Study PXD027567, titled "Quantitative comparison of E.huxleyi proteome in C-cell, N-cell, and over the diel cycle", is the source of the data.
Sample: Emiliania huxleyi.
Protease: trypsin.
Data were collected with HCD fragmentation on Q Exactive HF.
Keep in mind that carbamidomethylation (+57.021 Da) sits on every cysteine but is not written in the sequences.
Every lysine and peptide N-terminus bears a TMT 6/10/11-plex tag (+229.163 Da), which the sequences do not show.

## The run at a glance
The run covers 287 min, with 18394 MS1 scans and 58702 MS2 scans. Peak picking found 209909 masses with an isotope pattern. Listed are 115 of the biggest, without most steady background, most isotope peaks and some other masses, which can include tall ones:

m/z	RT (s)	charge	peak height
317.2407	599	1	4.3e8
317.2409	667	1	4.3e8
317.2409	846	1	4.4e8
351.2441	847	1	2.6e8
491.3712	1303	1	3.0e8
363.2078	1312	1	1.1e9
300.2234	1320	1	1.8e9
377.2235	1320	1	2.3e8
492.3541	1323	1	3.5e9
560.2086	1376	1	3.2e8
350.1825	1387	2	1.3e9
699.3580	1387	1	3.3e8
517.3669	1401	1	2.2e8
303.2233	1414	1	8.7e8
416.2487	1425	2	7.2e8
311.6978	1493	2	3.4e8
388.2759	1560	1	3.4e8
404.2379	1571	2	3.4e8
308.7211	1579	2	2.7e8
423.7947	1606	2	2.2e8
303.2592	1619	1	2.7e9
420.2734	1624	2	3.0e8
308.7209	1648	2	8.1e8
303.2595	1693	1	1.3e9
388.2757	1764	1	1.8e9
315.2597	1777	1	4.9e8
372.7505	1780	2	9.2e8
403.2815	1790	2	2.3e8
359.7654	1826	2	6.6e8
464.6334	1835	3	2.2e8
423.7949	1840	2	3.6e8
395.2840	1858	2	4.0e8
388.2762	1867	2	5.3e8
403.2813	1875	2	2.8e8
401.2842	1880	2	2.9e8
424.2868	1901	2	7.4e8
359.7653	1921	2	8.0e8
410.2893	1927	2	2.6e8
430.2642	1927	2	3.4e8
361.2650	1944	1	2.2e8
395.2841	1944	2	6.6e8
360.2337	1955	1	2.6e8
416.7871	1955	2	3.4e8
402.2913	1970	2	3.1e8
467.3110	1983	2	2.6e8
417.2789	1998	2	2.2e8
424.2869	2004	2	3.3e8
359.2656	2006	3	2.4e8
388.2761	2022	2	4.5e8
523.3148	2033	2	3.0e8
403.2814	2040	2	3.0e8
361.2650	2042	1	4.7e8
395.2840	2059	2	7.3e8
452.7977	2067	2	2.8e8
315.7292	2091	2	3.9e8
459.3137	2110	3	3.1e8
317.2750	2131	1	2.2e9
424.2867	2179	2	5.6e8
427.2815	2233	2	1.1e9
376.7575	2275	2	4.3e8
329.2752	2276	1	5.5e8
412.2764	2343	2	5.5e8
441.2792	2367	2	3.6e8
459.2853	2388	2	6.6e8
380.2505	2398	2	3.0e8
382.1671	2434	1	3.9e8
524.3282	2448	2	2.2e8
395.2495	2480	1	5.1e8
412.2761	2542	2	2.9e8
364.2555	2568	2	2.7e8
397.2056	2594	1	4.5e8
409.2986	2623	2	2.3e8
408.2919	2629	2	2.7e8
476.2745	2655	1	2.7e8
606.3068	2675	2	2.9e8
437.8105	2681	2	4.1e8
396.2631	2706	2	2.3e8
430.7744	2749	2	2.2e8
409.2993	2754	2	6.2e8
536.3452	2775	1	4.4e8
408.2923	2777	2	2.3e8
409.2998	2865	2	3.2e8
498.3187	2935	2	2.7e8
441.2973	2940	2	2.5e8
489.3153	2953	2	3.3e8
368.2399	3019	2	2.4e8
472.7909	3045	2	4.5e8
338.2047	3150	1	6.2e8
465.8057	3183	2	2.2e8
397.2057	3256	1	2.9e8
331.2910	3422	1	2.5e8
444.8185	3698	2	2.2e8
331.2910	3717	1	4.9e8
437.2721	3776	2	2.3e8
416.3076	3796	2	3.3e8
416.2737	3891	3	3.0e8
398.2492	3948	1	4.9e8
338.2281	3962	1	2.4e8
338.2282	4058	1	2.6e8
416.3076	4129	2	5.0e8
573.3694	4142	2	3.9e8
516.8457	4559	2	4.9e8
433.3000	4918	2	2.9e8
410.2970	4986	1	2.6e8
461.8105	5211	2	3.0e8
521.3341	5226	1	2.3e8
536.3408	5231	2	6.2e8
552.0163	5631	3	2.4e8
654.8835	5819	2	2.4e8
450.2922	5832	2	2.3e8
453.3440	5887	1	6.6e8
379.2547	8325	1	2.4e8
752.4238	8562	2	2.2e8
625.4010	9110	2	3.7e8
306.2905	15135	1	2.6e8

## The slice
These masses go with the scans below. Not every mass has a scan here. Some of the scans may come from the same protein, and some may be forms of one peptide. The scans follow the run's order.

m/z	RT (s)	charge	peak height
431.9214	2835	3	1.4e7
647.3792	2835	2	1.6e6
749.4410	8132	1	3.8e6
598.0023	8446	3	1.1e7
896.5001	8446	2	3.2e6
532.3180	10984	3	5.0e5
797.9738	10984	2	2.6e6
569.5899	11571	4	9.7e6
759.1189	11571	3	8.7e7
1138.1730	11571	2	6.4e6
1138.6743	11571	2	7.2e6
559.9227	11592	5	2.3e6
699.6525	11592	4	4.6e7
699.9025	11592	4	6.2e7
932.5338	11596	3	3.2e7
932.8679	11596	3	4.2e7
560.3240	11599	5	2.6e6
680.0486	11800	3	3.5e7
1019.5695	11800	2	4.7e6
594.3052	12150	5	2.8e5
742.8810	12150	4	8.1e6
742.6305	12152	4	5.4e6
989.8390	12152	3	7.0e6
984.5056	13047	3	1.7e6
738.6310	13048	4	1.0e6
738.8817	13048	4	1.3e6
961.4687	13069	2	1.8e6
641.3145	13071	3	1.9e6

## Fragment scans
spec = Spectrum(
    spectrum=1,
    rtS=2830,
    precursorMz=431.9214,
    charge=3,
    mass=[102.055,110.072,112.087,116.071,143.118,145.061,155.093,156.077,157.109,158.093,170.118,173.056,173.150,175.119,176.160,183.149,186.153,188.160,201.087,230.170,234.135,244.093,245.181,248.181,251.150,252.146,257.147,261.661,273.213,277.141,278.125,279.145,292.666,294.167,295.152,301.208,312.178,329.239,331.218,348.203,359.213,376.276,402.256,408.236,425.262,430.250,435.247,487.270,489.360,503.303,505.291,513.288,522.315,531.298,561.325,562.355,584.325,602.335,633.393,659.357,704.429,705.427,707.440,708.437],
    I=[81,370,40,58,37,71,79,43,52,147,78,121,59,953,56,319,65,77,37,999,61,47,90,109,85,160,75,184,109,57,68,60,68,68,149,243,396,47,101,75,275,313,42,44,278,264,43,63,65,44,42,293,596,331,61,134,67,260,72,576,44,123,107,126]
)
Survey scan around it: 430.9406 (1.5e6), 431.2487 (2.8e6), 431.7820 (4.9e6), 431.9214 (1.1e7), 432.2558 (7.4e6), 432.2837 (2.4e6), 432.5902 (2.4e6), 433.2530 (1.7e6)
Interpretation: EATAGLPIHR
Probability correct: 0.99
Peak assignments: 102.055 E immonium, 110.072 H immonium, 112.087 R-NH3 immonium, 157.109 y1-H2O, 158.093 y1-NH3, 175.119 y1, 230.170 cleaved tag, 251.150 internal IH, 261.661 y4++, 294.167 y2-H2O, 295.152 y2-NH3, 312.178 y2, 331.218 a1, 348.203 internal PIH, 359.213 b1, 402.256 a2, 408.236 y3-NH3, 425.262 y3, 430.250 b2, 503.303 a3, 505.291 y4-NH3, 513.288 b3-H2O, 522.315 y4, 531.298 b3, 584.325 b4-H2O, 602.335 b4, 659.357 b5

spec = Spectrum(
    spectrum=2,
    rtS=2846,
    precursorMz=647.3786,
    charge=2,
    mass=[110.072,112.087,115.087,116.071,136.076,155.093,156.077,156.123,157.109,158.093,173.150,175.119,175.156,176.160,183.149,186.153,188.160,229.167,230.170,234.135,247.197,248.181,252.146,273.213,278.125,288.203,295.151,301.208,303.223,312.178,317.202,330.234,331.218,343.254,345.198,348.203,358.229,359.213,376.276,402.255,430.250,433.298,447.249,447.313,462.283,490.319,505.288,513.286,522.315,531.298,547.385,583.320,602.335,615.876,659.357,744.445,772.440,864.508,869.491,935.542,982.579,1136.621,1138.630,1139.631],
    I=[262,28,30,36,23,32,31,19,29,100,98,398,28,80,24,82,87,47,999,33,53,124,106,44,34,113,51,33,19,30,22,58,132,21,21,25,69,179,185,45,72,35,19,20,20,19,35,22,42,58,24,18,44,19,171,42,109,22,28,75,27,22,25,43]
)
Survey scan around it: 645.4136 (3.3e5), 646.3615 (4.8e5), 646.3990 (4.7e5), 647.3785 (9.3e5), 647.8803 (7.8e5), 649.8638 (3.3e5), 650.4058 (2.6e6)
Same neutral mass as scan 1, in a different charge state and at about the same time. Recurring here: scan 1's b1, b2, b3, b4, b5, y1, y2 and y4.
Interpretation: EATAGLPIHR
Probability correct: 0.99
Peak assignments: 110.072 H immonium, 112.087 R-NH3 immonium, 157.109 y1-H2O, 158.093 y1-NH3, 175.119 y1, 230.170 cleaved tag, 295.151 y2-NH3, 312.178 y2, 331.218 a1, 348.203 internal PIH, 359.213 b1, 402.255 a2, 430.250 b2, 505.288 y4-NH3, 513.286 b3-H2O, 522.315 y4, 531.298 b3, 602.335 b4, 659.357 b5, 744.445 a6, 772.440 b6, 864.508 y8, 869.491 b7, 935.542 y9, 982.579 b8

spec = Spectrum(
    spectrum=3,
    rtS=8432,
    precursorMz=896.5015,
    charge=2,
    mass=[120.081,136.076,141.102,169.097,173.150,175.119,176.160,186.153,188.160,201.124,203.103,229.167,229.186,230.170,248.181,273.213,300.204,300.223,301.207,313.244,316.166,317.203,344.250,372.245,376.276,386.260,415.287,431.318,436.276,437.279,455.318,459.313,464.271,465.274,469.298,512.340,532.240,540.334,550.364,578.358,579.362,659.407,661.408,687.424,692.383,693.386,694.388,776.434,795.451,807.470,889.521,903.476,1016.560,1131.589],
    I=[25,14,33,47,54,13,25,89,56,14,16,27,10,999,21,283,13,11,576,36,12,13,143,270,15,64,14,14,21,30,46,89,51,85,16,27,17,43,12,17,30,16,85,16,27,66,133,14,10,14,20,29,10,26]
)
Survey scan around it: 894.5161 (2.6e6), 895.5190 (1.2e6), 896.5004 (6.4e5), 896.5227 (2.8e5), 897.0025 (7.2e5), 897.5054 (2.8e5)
Interpretation: AAPAFTDLDTKPS
Probability correct: 0.99
Peak assignments: 120.081 F immonium, 141.102 internal AP-CO, 169.097 internal AP, 203.103 y2, 230.170 cleaved tag, 273.213 a1, 301.207 b1, 316.166 internal PAF, 344.250 a2, 372.245 b2, 431.318 internal TK-CO, 455.318 internal KP, 459.313 internal TK, 469.298 b3, 512.340 a4, 532.240 internal PAFTD, 540.334 b4, 661.408 y4, 687.424 internal LDTK, 776.434 y5, 795.451 b11++, 889.521 y6, 903.476 b7, 1016.560 b8, 1131.589 b9

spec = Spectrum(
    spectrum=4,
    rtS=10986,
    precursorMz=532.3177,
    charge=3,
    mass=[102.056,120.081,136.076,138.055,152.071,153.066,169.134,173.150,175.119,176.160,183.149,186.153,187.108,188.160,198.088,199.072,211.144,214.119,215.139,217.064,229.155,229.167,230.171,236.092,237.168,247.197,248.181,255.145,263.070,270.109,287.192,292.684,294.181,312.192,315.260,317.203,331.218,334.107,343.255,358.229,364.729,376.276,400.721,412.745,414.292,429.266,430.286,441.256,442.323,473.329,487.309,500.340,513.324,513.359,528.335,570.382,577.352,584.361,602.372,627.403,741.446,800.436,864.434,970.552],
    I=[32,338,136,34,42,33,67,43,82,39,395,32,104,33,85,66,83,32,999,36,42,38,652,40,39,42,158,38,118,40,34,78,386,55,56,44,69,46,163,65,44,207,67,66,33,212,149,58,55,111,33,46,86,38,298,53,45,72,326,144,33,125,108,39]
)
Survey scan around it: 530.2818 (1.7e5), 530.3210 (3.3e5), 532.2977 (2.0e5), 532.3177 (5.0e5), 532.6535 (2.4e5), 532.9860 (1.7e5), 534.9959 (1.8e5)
Interpretation: GAAVVNTGAPITVPV
Probability correct: 0.98
Peak assignments: 215.139 y2, 230.171 cleaved tag, 287.192 b1, 294.181 internal PIT-H2O, 312.192 internal PIT, 358.229 b2, 429.266 b3, 500.340 a4, 528.335 b4, 627.403 b5, 741.446 b6, 970.552 b9

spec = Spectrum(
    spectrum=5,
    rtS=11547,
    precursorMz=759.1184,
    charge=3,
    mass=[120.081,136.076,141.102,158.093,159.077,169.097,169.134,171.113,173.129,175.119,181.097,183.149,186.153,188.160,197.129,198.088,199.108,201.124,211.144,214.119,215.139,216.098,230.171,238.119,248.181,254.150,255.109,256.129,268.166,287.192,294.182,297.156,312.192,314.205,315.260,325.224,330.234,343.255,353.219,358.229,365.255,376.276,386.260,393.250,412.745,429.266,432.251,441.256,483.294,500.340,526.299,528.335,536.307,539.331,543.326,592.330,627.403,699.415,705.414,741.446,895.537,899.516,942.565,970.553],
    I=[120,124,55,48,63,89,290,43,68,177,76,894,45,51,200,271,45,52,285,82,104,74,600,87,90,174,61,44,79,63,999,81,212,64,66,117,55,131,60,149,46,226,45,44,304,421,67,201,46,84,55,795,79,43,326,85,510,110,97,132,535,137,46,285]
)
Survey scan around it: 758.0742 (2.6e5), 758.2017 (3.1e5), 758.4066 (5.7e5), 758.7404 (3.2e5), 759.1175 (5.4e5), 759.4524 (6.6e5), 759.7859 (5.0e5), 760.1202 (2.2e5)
Compared with scan 4, the neutral mass is about 680.40 Da heavier. Shared peaks include that scan's b1, b2, b3, b4, b5, b6 and b9. Moved by the same mass: that scan's y2 to 895.537 (y9 here).
Interpretation: GAAVVNTGAPITVPVGVPTLGR
Probability correct: 0.99
Peak assignments: 158.093 y1-NH3, 175.119 y1, 230.171 cleaved tag, 254.150 internal PVG, 287.192 b1, 294.182 internal PIT-H2O, 312.192 internal PIT, 314.205 internal ITV, 330.234 a2, 353.219 internal VPVG, 358.229 b2, 429.266 b3, 500.340 a4, 526.299 y5-NH3, 528.335 b4, 539.331 y11-H2O++, 543.326 y5, 627.403 b5, 699.415 y7, 741.446 b6, 895.537 y9, 899.516 b8, 970.553 b9

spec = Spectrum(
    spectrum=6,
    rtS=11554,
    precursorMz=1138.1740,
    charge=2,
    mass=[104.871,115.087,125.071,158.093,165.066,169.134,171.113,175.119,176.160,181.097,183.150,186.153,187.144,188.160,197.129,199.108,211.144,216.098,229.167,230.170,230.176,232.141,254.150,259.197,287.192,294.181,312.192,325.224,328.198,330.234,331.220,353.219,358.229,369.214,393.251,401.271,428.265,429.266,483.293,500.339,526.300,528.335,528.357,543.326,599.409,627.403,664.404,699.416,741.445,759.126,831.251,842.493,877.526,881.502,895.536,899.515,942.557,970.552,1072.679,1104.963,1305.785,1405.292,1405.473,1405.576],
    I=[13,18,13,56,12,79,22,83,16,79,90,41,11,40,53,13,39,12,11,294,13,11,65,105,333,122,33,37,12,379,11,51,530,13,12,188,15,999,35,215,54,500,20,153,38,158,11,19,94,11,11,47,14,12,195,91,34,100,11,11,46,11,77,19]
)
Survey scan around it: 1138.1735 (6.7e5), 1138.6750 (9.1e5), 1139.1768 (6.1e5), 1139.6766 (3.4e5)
Same neutral mass as scan 5, in a different charge state and at about the same time. The peaks in common include scan 5's b5, b6, b8, b9, y1, y5, y7 and y9.
Interpretation: GAAVVNTGAPITVPVGVPTLGR
Probability correct: 0.99
Peak assignments: 158.093 y1-NH3, 169.134 internal VP-CO, 171.113 internal AV, 175.119 y1, 181.097 internal PT-H2O, 183.150 internal PI-CO, 197.129 internal VP, 199.108 internal PT, 211.144 internal PI, 216.098 internal NT, 230.170 cleaved tag, 232.141 y2, 254.150 internal PVG, 259.197 a1, 287.192 b1, 294.181 internal PIT-H2O, 312.192 internal PIT, 328.198 y3-NH3, 330.234 a2, 353.219 internal VPVG, 358.229 b2, 369.214 internal PTLG, 401.271 a3, 428.265 y4-H2O, 429.266 b3, 500.339 a4, 526.300 y5-NH3, 528.335 b4, 543.326 y5, 599.409 a5, 627.403 b5, 699.416 y7, 741.445 b6, 842.493 b7, 877.526 y9-H2O, 881.502 b8-H2O, 895.536 y9, 899.515 b8, 942.557 a9, 970.552 b9, 1305.785 y13

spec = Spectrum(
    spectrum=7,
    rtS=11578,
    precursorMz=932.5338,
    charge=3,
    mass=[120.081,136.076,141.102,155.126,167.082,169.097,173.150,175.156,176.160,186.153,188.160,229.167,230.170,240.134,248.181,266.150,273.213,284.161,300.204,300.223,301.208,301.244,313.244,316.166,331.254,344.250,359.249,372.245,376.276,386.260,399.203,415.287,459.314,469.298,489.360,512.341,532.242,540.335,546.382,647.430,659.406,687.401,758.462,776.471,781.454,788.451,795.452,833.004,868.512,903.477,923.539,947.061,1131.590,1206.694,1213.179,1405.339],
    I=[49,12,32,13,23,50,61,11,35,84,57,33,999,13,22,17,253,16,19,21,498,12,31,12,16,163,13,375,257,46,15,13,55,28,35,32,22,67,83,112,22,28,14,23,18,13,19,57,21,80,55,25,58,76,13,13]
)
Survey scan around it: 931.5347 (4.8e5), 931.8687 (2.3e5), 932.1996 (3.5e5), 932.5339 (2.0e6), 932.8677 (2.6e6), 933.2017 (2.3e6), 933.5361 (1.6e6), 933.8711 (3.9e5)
Compared with scan 3, the neutral mass is about 1003.59 Da heavier. Recurring here: that scan's b1, b2, b3, b4, b7, b9 and b11++. Shifted by that mass: that scan's y2 to 1206.694 (y9 here).
Interpretation: AAPAFTDLDTKPSVFETGIK
Probability correct: 0.99
Peak assignments: 120.081 F immonium, 141.102 internal AP-CO, 169.097 internal AP, 230.170 cleaved tag, 240.134 internal APA, 266.150 internal PSV-H2O, 273.213 a1, 284.161 internal PSV, 301.208 b1, 316.166 internal PAF, 344.250 a2, 359.249 y1-NH3, 372.245 b2, 376.276 y1, 459.314 internal TK, 469.298 b3, 489.360 y2, 512.341 a4, 532.242 internal PAFTD, 540.335 b4, 546.382 y3, 647.430 y4, 659.406 a5, 687.401 b5, 758.462 y5-H2O, 776.471 y5, 788.451 b6, 795.452 b11++, 833.004 y11++, 903.477 b7, 923.539 y6, 947.061 y13++, 1131.590 b9, 1206.694 y9

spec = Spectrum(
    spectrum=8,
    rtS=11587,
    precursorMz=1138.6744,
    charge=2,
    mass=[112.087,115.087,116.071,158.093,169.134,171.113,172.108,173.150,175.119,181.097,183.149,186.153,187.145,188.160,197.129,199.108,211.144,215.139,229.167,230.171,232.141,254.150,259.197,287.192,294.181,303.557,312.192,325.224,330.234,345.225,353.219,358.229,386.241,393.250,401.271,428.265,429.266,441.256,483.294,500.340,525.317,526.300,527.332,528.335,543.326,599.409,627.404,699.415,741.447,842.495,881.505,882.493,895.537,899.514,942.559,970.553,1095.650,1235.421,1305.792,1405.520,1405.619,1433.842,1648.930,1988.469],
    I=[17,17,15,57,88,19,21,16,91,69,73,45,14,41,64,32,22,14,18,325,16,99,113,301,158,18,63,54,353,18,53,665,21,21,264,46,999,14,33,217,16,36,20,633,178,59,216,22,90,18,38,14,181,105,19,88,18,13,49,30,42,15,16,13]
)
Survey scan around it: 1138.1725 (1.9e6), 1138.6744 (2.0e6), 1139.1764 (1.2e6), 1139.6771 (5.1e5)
Interpretation: GAAVVNTGAPITVPVGVPTLGR via the M+1 peak
Probability correct: 0.99
Peak assignments: 112.087 R-NH3 immonium, 158.093 y1-NH3, 169.134 internal VP-CO, 171.113 internal AV, 175.119 y1, 181.097 internal PT-H2O, 183.149 internal PI-CO, 187.145 internal IT-CO, 197.129 internal VP, 199.108 internal PT, 211.144 internal PI, 215.139 internal IT, 230.171 cleaved tag, 232.141 y2, 254.150 internal PVG, 259.197 a1, 287.192 b1, 294.181 internal PIT-H2O, 312.192 internal PIT, 330.234 a2, 345.225 y3, 353.219 internal VPVG, 358.229 b2, 401.271 a3, 428.265 y4-H2O, 429.266 b3, 500.340 a4, 525.317 y5-H2O, 526.300 y5-NH3, 528.335 b4, 543.326 y5, 599.409 a5, 627.404 b5, 699.415 y7, 741.447 b6, 842.495 b7, 881.505 b8-H2O, 882.493 b8-NH3, 895.537 y9, 899.514 b8, 942.559 a9, 970.553 b9, 1095.650 y11, 1305.792 y13, 1433.842 y15, 1648.930 y17

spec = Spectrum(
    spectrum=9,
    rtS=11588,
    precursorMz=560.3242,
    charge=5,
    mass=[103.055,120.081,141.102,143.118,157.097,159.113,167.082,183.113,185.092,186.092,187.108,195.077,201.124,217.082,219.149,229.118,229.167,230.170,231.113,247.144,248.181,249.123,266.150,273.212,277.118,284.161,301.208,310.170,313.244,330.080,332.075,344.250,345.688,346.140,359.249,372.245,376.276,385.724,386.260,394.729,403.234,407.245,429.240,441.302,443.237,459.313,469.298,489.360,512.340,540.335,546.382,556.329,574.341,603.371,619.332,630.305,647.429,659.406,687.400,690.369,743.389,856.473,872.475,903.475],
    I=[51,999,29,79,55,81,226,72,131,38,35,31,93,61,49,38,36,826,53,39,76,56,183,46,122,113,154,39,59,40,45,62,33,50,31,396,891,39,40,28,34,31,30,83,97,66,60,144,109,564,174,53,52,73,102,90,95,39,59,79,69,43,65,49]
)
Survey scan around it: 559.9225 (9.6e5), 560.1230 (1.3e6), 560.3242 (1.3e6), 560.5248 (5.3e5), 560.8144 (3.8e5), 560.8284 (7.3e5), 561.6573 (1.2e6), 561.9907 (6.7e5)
Interpretation: AAPAFTDLDTKPSVFETGIK via the M+2 peak
Probability correct: 0.99
Peak assignments: 120.081 F immonium, 157.097 internal PS-CO, 159.113 internal SV-CO, 167.082 internal PS-H2O, 185.092 internal PS, 187.108 internal SV, 201.124 internal DL-CO, 217.082 internal TD, 219.149 internal VF-CO, 229.118 internal DL, 230.170 cleaved tag, 231.113 internal FT-H2O, 247.144 internal VF, 249.123 internal FT, 266.150 internal PSV-H2O, 273.212 a1, 277.118 internal FE, 284.161 internal PSV, 301.208 b1, 344.250 a2, 359.249 y1-NH3, 372.245 b2, 376.276 y1, 441.302 a3, 459.313 internal TK, 469.298 b3, 489.360 y2, 512.340 a4, 540.335 b4, 546.382 y3, 556.329 internal DTK-H2O, 574.341 internal DTK, 647.429 y4, 659.406 a5, 687.400 b5, 903.475 b7

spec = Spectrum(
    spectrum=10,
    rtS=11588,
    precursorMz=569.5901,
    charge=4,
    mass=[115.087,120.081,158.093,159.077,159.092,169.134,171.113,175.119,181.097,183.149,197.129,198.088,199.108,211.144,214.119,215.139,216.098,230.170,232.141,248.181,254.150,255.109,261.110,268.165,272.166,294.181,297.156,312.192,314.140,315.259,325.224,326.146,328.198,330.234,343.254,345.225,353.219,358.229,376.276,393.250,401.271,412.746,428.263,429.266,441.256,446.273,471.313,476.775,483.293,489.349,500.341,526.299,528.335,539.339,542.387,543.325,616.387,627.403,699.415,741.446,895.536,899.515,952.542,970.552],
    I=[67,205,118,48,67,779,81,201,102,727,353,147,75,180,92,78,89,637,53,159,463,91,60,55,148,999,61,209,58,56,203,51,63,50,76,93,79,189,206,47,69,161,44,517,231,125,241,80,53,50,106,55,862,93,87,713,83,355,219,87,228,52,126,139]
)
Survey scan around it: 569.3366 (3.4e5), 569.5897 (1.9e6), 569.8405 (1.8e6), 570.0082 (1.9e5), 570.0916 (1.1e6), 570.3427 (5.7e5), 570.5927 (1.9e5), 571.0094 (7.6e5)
The same neutral mass as scan 5, in a different charge state. The peaks in common include scan 5's b5, b6, b8, b9, y1, y5, y7 and y9.
Interpretation: GAAVVNTGAPITVPVGVPTLGR
Probability correct: 0.99
Peak assignments: 158.093 y1-NH3, 175.119 y1, 230.170 cleaved tag, 232.141 y2, 254.150 internal PVG, 272.166 y5++, 294.181 internal PIT-H2O, 312.192 internal PIT, 328.198 y3-NH3, 330.234 a2, 345.225 y3, 353.219 internal VPVG, 358.229 b2, 401.271 a3, 428.263 y4-H2O, 429.266 b3, 446.273 y4, 500.341 a4, 526.299 y5-NH3, 528.335 b4, 543.325 y5, 627.403 b5, 699.415 y7, 741.446 b6, 895.536 y9, 899.515 b8, 952.542 b9-H2O, 970.552 b9

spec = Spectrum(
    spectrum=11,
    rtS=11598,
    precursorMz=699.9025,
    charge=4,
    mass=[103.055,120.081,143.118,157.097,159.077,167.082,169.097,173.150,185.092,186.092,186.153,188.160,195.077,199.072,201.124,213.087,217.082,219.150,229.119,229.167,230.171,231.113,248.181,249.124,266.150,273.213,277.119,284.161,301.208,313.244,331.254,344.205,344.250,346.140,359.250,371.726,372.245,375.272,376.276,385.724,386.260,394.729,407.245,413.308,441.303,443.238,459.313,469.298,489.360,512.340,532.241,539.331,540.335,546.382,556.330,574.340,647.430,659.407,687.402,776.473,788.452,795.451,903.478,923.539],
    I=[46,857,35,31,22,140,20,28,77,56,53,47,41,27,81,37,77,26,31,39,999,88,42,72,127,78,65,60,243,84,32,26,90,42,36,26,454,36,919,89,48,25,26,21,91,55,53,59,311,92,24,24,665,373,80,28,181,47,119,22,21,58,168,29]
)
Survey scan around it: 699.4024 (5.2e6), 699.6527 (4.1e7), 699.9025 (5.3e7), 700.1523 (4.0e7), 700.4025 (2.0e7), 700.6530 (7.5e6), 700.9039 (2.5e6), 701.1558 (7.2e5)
Interpretation: AAPAFTDLDTKPSVFETGIK via the M+1 peak
Probability correct: 0.99
Peak assignments: 120.081 F immonium, 157.097 internal PS-CO, 159.077 internal TG, 167.082 internal PS-H2O, 169.097 internal AP, 185.092 internal PS, 199.072 internal TD-H2O, 201.124 internal DL-CO, 217.082 internal TD, 229.119 internal DL, 230.171 cleaved tag, 231.113 internal FT-H2O, 249.124 internal FT, 266.150 internal PSV-H2O, 273.213 a1, 277.119 internal FE, 284.161 internal PSV, 301.208 b1, 344.250 a2, 359.250 y1-NH3, 372.245 b2, 376.276 y1, 441.303 a3, 459.313 internal TK, 469.298 b3, 489.360 y2, 512.340 a4, 532.241 internal PAFTD, 540.335 b4, 546.382 y3, 556.330 internal DTK-H2O, 574.340 internal DTK, 647.430 y4, 659.407 a5, 687.402 b5, 776.473 y5, 788.452 b6, 795.451 b11++, 903.478 b7, 923.539 y6

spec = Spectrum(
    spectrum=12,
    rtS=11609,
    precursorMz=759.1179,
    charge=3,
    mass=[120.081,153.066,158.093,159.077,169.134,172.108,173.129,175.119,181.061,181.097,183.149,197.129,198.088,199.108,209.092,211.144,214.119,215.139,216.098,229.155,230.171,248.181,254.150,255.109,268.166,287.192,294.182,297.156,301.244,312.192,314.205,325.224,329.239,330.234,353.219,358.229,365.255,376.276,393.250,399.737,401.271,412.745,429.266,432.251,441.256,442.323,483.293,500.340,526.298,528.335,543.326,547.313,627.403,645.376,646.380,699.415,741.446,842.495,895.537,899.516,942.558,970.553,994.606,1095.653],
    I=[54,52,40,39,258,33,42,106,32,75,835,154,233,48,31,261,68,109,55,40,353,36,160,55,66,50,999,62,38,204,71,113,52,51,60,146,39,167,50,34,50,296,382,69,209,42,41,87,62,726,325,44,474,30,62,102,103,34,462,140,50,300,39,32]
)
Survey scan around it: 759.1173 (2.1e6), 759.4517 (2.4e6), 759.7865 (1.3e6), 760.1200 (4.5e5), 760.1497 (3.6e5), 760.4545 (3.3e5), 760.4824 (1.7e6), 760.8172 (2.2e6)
The same neutral mass as scan 10, at another charge and at about the same time. Recurring here: scan 10's b5, b6, b8, b9, y1, y5, y7 and y9.
Interpretation: GAAVVNTGAPITVPVGVPTLGR
Probability correct: 0.99
Peak assignments: 158.093 y1-NH3, 175.119 y1, 230.171 cleaved tag, 254.150 internal PVG, 287.192 b1, 294.182 internal PIT-H2O, 312.192 internal PIT, 314.205 internal ITV, 330.234 a2, 353.219 internal VPVG, 358.229 b2, 401.271 a3, 429.266 b3, 500.340 a4, 526.298 y5-NH3, 528.335 b4, 543.326 y5, 627.403 b5, 699.415 y7, 741.446 b6, 842.495 b7, 895.537 y9, 899.516 b8, 942.558 a9, 970.553 b9, 994.606 y10, 1095.653 y11

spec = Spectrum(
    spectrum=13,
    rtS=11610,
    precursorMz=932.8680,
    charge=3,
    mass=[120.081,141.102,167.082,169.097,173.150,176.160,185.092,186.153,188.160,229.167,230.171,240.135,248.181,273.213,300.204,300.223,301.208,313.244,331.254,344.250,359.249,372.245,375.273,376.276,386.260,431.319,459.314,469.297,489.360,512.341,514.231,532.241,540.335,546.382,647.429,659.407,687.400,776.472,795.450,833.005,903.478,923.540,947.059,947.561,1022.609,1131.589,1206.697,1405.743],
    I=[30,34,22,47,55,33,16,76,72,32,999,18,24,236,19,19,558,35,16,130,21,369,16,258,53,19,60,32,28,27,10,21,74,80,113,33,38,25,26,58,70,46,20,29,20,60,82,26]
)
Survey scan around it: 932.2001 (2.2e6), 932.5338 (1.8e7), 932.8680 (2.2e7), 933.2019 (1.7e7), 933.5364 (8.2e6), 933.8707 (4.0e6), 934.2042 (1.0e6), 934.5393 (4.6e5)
Interpretation: AAPAFTDLDTKPSVFETGIK via the M+1 peak
Probability correct: 0.99
Peak assignments: 120.081 F immonium, 141.102 internal AP-CO, 167.082 internal PS-H2O, 169.097 internal AP, 185.092 internal PS, 230.171 cleaved tag, 240.135 internal APA, 273.213 a1, 301.208 b1, 344.250 a2, 359.249 y1-NH3, 372.245 b2, 376.276 y1, 431.319 internal TK-CO, 459.314 internal TK, 469.297 b3, 489.360 y2, 512.341 a4, 532.241 internal PAFTD, 540.335 b4, 546.382 y3, 647.429 y4, 659.407 a5, 687.400 b5, 776.472 y5, 795.450 b11++, 833.005 y11++, 903.478 b7, 923.540 y6, 947.059 y13++, 947.561 y13++ isotope, 1022.609 y7, 1131.589 b9, 1206.697 y9

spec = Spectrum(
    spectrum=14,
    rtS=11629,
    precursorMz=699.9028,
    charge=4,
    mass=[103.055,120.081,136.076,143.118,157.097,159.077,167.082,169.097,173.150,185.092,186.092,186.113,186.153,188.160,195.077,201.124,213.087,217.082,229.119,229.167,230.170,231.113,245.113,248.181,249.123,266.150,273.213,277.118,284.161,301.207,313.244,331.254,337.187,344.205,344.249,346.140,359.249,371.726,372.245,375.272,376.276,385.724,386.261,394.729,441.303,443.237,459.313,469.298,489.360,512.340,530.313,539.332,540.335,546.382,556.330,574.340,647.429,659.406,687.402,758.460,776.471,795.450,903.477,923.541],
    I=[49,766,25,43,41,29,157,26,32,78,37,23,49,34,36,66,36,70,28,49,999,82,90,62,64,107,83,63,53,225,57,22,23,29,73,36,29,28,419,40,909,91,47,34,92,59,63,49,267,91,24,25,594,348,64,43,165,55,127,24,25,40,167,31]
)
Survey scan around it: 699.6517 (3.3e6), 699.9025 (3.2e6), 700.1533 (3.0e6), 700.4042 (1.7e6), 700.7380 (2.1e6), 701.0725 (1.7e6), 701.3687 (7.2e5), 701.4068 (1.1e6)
Interpretation: AAPAFTDLDTKPSVFETGIK via the M+1 peak
Probability correct: 0.99
Peak assignments: 120.081 F immonium, 157.097 internal PS-CO, 159.077 internal TG, 167.082 internal PS-H2O, 169.097 internal AP, 185.092 internal PS, 201.124 internal DL-CO, 217.082 internal TD, 229.119 internal DL, 230.170 cleaved tag, 231.113 internal FT-H2O, 249.123 internal FT, 266.150 internal PSV-H2O, 273.213 a1, 277.118 internal FE, 284.161 internal PSV, 301.207 b1, 344.249 a2, 359.249 y1-NH3, 372.245 b2, 376.276 y1, 441.303 a3, 459.313 internal TK, 469.298 b3, 489.360 y2, 512.340 a4, 540.335 b4, 546.382 y3, 556.330 internal DTK-H2O, 574.340 internal DTK, 647.429 y4, 659.406 a5, 687.402 b5, 758.460 y5-H2O, 776.471 y5, 795.450 b11++, 903.477 b7, 923.541 y6

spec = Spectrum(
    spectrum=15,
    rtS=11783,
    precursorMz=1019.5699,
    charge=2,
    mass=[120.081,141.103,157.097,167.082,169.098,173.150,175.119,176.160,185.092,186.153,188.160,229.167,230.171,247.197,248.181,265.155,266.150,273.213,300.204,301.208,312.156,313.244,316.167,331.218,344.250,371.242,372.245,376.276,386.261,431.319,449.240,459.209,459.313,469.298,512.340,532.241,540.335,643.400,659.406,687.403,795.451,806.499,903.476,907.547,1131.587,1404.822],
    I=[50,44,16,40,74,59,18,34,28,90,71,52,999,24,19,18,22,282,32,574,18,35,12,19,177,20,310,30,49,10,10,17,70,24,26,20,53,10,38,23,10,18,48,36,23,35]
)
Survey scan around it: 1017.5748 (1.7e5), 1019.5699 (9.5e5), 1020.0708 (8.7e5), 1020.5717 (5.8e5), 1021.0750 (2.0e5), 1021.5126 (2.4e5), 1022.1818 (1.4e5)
Compared with scan 3, this peptide measures about 246.14 Da heavier. Shared peaks include that scan's b1, b2, b3, b4, b7, b9 and b11++. Shifted by that mass: scan 3's y2 to 449.240 (y4 here), y4 to 907.547 (y6 here).
Interpretation: AAPAFTDLDTKPSVF
Probability correct: 0.99
Peak assignments: 120.081 F immonium, 141.103 internal AP-CO, 157.097 internal PS-CO, 167.082 internal PS-H2O, 169.098 internal AP, 185.092 internal PS, 230.171 cleaved tag, 265.155 y2, 273.213 a1, 301.208 b1, 316.167 internal PAF, 344.250 a2, 372.245 b2, 431.319 internal TK-CO, 449.240 y4, 459.313 internal TK, 469.298 b3, 512.340 a4, 532.241 internal PAFTD, 540.335 b4, 643.400 internal TKPS, 659.406 a5, 687.403 b5, 795.451 b11++, 806.499 y5, 903.476 b7, 907.547 y6, 1131.587 b9

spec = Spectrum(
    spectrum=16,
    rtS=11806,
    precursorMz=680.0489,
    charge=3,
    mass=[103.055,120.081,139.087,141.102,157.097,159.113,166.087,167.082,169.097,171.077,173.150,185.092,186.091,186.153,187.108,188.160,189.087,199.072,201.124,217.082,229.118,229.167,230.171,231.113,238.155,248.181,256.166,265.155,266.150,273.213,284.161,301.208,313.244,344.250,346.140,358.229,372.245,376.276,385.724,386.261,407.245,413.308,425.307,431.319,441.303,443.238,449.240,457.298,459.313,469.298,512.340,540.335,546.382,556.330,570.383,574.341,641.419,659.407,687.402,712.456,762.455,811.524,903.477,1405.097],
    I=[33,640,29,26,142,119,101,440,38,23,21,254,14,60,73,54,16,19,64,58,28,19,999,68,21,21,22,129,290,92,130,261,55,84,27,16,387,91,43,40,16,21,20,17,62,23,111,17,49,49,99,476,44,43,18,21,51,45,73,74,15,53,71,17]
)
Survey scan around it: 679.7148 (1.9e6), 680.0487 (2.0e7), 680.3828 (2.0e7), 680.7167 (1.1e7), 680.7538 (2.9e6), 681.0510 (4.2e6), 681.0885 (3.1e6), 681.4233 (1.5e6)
Same neutral mass as scan 15, at another charge and at about the same time. Recurring here: scan 15's b1, b2, b3, b4, b5, b7, y2 and y4.
Interpretation: AAPAFTDLDTKPSVF
Probability correct: 0.99
Peak assignments: 120.081 F immonium, 166.087 y1, 230.171 cleaved tag, 265.155 y2, 266.150 internal PSV-H2O, 273.213 a1, 284.161 internal PSV, 301.208 b1, 344.250 a2, 372.245 b2, 441.303 a3, 449.240 y4, 469.298 b3, 512.340 a4, 540.335 b4, 556.330 internal DTK-H2O, 574.341 internal DTK, 641.419 internal KPSV, 659.407 a5, 687.402 b5, 903.477 b7

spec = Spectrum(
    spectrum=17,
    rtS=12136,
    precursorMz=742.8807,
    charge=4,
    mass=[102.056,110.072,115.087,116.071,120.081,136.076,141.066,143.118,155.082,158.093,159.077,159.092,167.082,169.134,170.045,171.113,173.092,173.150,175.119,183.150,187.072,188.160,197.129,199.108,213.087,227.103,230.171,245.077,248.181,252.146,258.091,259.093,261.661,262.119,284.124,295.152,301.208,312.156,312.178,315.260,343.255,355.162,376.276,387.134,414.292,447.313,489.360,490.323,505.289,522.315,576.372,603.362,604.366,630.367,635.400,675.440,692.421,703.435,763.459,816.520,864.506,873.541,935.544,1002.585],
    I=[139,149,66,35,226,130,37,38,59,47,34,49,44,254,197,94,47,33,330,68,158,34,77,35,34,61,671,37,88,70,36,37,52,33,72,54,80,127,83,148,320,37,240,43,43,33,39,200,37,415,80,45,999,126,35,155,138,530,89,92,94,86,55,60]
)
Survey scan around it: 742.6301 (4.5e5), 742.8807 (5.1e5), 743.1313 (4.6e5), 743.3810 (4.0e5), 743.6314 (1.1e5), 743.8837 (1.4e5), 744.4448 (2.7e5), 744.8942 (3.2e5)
Interpretation: IFNVLGEPVDEM(+15.99)GPCEATAGLPIHR via the M+1 peak
Probability correct: 0.95
Peak assignments: 102.056 E immonium, 110.072 H immonium, 120.081 F immonium, 143.118 internal LG-CO, 155.082 internal GP, 158.093 y1-NH3, 159.077 internal GE-CO, 169.134 internal PV-CO, 171.113 internal LG, 173.092 internal AT, 175.119 y1, 187.072 internal GE, 197.129 internal PV, 199.108 internal EP-CO, 227.103 internal EP, 230.171 cleaved tag, 245.077 internal DE, 258.091 internal PC, 261.661 y4++, 262.119 internal FN, 284.124 internal GEP, 295.152 y2-NH3, 312.156 internal PVD, 312.178 y2, 315.260 a1, 343.255 b1, 387.134 internal PCE, 490.323 b2, 505.289 y4-NH3, 522.315 y4, 576.372 a3, 604.366 b3, 635.400 y5, 675.440 a4, 692.421 y6, 703.435 b4, 763.459 y7, 816.520 b5, 864.506 y8, 873.541 b6, 935.544 y9, 1002.585 b7

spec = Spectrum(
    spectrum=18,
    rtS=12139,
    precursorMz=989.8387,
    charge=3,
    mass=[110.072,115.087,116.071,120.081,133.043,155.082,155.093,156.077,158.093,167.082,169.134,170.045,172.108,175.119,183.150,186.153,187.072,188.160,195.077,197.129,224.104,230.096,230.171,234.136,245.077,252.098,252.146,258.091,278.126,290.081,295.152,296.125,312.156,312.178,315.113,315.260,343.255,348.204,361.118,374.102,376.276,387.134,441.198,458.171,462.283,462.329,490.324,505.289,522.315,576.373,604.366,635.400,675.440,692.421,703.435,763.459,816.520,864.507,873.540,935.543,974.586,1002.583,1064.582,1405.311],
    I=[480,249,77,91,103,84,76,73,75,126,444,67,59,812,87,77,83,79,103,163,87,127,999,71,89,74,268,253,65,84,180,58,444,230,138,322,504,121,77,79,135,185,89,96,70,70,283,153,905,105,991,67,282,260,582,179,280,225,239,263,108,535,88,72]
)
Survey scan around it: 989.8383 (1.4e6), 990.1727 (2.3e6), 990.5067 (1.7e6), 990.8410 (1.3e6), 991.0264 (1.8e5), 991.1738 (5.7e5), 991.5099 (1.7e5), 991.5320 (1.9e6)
Relative to scan 2, the neutral mass is about 1673.75 Da heavier. Shared peaks include that scan's y1, y2, y4, y8 and y9.
Interpretation: IFNVLGEPVDEM(+15.99)GPCEATAGLPIHR
Probability correct: 0.99
Peak assignments: 110.072 H immonium, 120.081 F immonium, 133.043 C(cam) immonium, 155.082 internal GP, 158.093 y1-NH3, 169.134 internal PV-CO, 175.119 y1, 187.072 internal GE, 197.129 internal PV, 230.096 internal PC-CO, 230.171 cleaved tag, 245.077 internal DE, 258.091 internal PC, 290.081 internal CE, 295.152 y2-NH3, 312.156 internal PVD, 312.178 y2, 315.113 internal GPC, 315.260 a1, 343.255 b1, 348.204 internal PIH, 361.118 internal CEA, 387.134 internal PCE, 441.198 internal EPVD, 458.171 internal PCEA, 462.329 a2, 490.324 b2, 505.289 y4-NH3, 522.315 y4, 576.373 a3, 604.366 b3, 635.400 y5, 675.440 a4, 692.421 y6, 703.435 b4, 763.459 y7, 816.520 b5, 864.507 y8, 873.540 b6, 935.543 y9, 974.586 a7, 1002.583 b7, 1064.582 y10

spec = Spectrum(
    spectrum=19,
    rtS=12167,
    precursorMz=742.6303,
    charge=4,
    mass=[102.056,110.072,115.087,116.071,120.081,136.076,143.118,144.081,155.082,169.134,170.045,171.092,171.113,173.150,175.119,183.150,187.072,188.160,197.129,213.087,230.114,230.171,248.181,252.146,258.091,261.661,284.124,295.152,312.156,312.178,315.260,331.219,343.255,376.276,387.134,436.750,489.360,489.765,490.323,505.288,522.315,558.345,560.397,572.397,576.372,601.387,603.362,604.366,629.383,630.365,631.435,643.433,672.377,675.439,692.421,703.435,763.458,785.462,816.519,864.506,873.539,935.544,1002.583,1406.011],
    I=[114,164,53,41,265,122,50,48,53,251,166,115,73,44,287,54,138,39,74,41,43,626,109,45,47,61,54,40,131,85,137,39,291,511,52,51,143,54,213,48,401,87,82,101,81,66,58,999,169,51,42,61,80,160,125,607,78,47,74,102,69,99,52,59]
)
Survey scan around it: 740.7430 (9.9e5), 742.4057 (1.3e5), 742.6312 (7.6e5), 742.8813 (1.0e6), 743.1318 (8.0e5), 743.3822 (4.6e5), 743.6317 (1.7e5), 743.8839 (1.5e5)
Same neutral mass as scan 18, in a different charge state and at about the same time. The peaks in common include scan 18's b7, y1, y2, y4, y6, y7, y8 and y9.
Interpretation: IFNVLGEPVDEM(+15.99)GPCEATAGLPIHR
Probability correct: 0.99
Peak assignments: 102.056 E immonium, 110.072 H immonium, 120.081 F immonium, 143.118 internal LG-CO, 155.082 internal GP, 169.134 internal PV-CO, 171.113 internal LG, 175.119 y1, 187.072 internal GE, 197.129 internal PV, 230.114 internal TAG, 230.171 cleaved tag, 258.091 internal PC, 261.661 y4++, 284.124 internal GEP, 295.152 y2-NH3, 312.156 internal PVD, 312.178 y2, 315.260 a1, 343.255 b1, 387.134 internal PCE, 490.323 b2, 505.288 y4-NH3, 522.315 y4, 576.372 a3, 604.366 b3, 675.439 a4, 692.421 y6, 703.435 b4, 763.458 y7, 816.519 b5, 864.506 y8, 873.539 b6, 935.544 y9, 1002.583 b7

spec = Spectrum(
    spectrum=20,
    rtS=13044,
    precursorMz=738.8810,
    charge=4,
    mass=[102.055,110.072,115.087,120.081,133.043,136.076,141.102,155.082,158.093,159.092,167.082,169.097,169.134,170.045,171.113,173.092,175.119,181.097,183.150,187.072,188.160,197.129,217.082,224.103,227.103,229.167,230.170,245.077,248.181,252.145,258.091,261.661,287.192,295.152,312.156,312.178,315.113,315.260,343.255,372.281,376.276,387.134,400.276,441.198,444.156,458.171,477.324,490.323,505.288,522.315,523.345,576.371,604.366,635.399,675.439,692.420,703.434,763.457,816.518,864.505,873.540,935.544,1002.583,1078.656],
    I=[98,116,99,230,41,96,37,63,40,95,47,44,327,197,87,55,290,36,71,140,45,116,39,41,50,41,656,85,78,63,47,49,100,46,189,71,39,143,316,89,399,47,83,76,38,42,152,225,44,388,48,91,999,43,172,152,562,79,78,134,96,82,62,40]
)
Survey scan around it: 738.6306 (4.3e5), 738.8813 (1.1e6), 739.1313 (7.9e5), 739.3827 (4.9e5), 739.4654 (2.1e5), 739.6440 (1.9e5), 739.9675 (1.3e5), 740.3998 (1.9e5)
Interpretation: IFNVLGEPVDEMGPCEATAGLPIHR via the M+1 peak
Probability correct: 0.99
Peak assignments: 102.055 E immonium, 110.072 H immonium, 120.081 F immonium, 133.043 C(cam) immonium, 155.082 internal GP, 158.093 y1-NH3, 169.134 internal PV-CO, 171.113 internal LG, 173.092 internal AT, 175.119 y1, 187.072 internal GE, 197.129 internal PV, 217.082 internal DE-CO, 227.103 internal EP, 230.170 cleaved tag, 245.077 internal DE, 258.091 internal PC, 261.661 y4++, 295.152 y2-NH3, 312.156 internal PVD, 312.178 y2, 315.113 internal GPC, 315.260 a1, 343.255 b1, 387.134 internal PCE, 441.198 internal EPVD, 444.156 internal GPCE, 458.171 internal PCEA, 490.323 b2, 505.288 y4-NH3, 522.315 y4, 576.371 a3, 604.366 b3, 635.399 y5, 675.439 a4, 692.420 y6, 703.434 b4, 763.457 y7, 816.518 b5, 864.505 y8, 873.540 b6, 935.544 y9, 1002.583 b7

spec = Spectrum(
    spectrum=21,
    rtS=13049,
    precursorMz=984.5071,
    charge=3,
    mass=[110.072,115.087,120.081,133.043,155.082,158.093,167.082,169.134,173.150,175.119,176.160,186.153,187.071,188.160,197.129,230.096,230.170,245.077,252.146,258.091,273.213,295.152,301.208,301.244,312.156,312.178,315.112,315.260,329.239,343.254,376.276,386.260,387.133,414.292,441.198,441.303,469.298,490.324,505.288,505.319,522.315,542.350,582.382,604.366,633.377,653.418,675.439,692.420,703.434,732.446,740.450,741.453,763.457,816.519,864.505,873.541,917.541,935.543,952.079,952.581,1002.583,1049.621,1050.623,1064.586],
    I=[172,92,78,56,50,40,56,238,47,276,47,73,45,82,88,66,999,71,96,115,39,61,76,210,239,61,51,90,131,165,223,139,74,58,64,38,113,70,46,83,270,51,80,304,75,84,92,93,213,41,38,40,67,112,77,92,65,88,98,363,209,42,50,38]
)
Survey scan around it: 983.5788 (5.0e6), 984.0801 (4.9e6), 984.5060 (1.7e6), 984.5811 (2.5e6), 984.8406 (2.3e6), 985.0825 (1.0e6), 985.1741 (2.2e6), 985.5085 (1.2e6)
Compared with scan 19, the neutral mass is about 15.99 Da lighter. Shared peaks include that scan's b7, y1, y2, y4, y6, y7, y8 and y9.
Interpretation: IFNVLGEPVDEMGPCEATAGLPIHR
Probability correct: 0.99
Peak assignments: 110.072 H immonium, 120.081 F immonium, 133.043 C(cam) immonium, 158.093 y1-NH3, 175.119 y1, 230.170 cleaved tag, 295.152 y2-NH3, 312.156 internal PVD, 312.178 y2, 315.112 internal GPC, 315.260 a1, 343.254 b1, 387.133 internal PCE, 441.198 internal EPVD, 490.324 b2, 505.288 y4-NH3, 522.315 y4, 604.366 b3, 675.439 a4, 692.420 y6, 703.434 b4, 763.457 y7, 816.519 b5, 864.505 y8, 873.541 b6, 935.543 y9, 1002.583 b7, 1064.586 y10

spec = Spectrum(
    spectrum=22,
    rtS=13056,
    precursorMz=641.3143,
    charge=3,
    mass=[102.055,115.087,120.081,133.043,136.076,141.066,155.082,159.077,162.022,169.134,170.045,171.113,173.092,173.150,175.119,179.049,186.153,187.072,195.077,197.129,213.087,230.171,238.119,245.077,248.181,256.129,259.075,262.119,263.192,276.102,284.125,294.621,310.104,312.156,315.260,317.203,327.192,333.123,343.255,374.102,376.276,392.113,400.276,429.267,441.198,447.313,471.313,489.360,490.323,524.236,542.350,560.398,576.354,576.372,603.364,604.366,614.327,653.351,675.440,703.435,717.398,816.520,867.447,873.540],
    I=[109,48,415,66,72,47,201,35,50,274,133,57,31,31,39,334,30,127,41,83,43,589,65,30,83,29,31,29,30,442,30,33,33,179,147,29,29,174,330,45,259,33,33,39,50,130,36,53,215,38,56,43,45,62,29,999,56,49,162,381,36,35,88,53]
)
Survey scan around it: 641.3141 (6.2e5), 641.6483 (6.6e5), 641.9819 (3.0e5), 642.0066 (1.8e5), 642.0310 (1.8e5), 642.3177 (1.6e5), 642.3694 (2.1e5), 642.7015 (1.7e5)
Compared with scan 19, the neutral mass is about 1045.57 Da lighter. The peaks in common include that scan's b1, b2, b3, b4, b5 and b6.
Interpretation: IFNVLGEPVDEM(+15.99)GPC
Probability correct: 0.95
Peak assignments: 102.055 E immonium, 120.081 F immonium, 133.043 C(cam) immonium, 155.082 internal GP, 159.077 internal GE-CO, 169.134 internal PV-CO, 171.113 internal LG, 179.049 y1, 187.072 internal GE, 197.129 internal PV, 230.171 cleaved tag, 245.077 internal DE, 262.119 internal FN, 276.102 y2, 284.125 internal GEP, 312.156 internal PVD, 315.260 a1, 333.123 y3, 343.255 b1, 374.102 internal DEM(+15.99)-H2O, 392.113 internal DEM(+15.99), 441.198 internal EPVD, 490.323 b2, 576.372 a3, 604.366 b3, 675.440 a4, 703.435 b4, 816.520 b5, 873.540 b6

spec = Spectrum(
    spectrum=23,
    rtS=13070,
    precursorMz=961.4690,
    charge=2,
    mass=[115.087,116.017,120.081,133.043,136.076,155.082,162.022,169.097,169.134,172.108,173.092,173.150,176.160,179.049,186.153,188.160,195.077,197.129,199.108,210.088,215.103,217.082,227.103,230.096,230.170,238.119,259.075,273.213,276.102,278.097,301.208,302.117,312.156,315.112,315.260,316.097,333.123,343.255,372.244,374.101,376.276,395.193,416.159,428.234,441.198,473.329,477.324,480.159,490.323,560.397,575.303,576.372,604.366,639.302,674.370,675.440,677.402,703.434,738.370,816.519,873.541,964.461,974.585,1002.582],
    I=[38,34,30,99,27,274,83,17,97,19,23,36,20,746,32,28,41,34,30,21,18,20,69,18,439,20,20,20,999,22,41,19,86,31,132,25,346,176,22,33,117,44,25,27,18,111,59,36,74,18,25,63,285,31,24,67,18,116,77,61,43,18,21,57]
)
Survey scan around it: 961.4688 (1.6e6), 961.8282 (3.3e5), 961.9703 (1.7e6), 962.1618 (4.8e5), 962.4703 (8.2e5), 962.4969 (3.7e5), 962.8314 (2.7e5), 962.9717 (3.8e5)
Same neutral mass as scan 22, at another charge and at about the same time. The peaks in common include scan 22's b2, b3, b4, b5, b6, y1, y2 and y3.
Interpretation: IFNVLGEPVDEM(+15.99)GPC
Probability correct: 0.99
Peak assignments: 120.081 F immonium, 133.043 C(cam) immonium, 155.082 internal GP, 169.134 internal PV-CO, 179.049 y1, 197.129 internal PV, 199.108 internal EP-CO, 215.103 internal VD, 227.103 internal EP, 230.170 cleaved tag, 276.102 y2, 302.117 internal M(+15.99)GP, 312.156 internal PVD, 315.112 y3-H2O, 315.260 a1, 333.123 y3, 343.255 b1, 416.159 y4-CH4SO, 441.198 internal EPVD, 480.159 y4, 490.323 b2, 576.372 a3, 604.366 b3, 675.440 a4, 703.434 b4, 816.519 b5, 873.541 b6, 974.585 a7, 1002.582 b7

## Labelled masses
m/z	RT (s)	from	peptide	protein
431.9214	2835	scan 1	EATAGLPIHR	atpB
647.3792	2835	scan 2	EATAGLPIHR	atpB
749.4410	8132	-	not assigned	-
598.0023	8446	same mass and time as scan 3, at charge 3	AAPAFTDLDTKPS	atpB
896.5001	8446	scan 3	AAPAFTDLDTKPS	atpB
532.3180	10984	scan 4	GAAVVNTGAPITVPV	atpB
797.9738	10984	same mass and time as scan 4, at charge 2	GAAVVNTGAPITVPV	atpB
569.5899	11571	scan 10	GAAVVNTGAPITVPVGVPTLGR	atpB
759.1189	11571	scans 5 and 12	GAAVVNTGAPITVPVGVPTLGR	atpB
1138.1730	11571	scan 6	GAAVVNTGAPITVPVGVPTLGR	atpB
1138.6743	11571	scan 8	GAAVVNTGAPITVPVGVPTLGR via the M+1 peak	atpB
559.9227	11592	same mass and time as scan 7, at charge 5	AAPAFTDLDTKPSVFETGIK	atpB
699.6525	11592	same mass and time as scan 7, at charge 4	AAPAFTDLDTKPSVFETGIK	atpB
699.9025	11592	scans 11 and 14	AAPAFTDLDTKPSVFETGIK via the M+1 peak	atpB
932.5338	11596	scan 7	AAPAFTDLDTKPSVFETGIK	atpB
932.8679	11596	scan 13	AAPAFTDLDTKPSVFETGIK via the M+1 peak	atpB
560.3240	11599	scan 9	AAPAFTDLDTKPSVFETGIK via the M+2 peak	atpB
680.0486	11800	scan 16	AAPAFTDLDTKPSVF	atpB
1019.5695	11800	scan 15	AAPAFTDLDTKPSVF	atpB
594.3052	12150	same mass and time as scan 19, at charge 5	IFNVLGEPVDEM(+15.99)GPCEATAGLPIHR	atpB
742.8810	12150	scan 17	IFNVLGEPVDEM(+15.99)GPCEATAGLPIHR via the M+1 peak	atpB
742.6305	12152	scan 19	IFNVLGEPVDEM(+15.99)GPCEATAGLPIHR	atpB
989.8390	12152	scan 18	IFNVLGEPVDEM(+15.99)GPCEATAGLPIHR	atpB
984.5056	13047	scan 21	IFNVLGEPVDEMGPCEATAGLPIHR	atpB
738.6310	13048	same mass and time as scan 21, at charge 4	IFNVLGEPVDEMGPCEATAGLPIHR	atpB
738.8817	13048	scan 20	IFNVLGEPVDEMGPCEATAGLPIHR via the M+1 peak	atpB
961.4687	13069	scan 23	IFNVLGEPVDEM(+15.99)GPC	atpB
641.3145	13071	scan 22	IFNVLGEPVDEM(+15.99)GPC	atpB

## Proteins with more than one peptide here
- Scans 1, 2, 3, 4, 5, 6, 7, 8, 9, 10, 11, 12, 13, 14, 15, 16, 17, 18, 19, 20, 21, 22 and 23: 8 peptides of ATP synthase subunit beta, chloroplastic (atpB, Q4G3C8). These scans cover residues 71-137 of its 476 residues.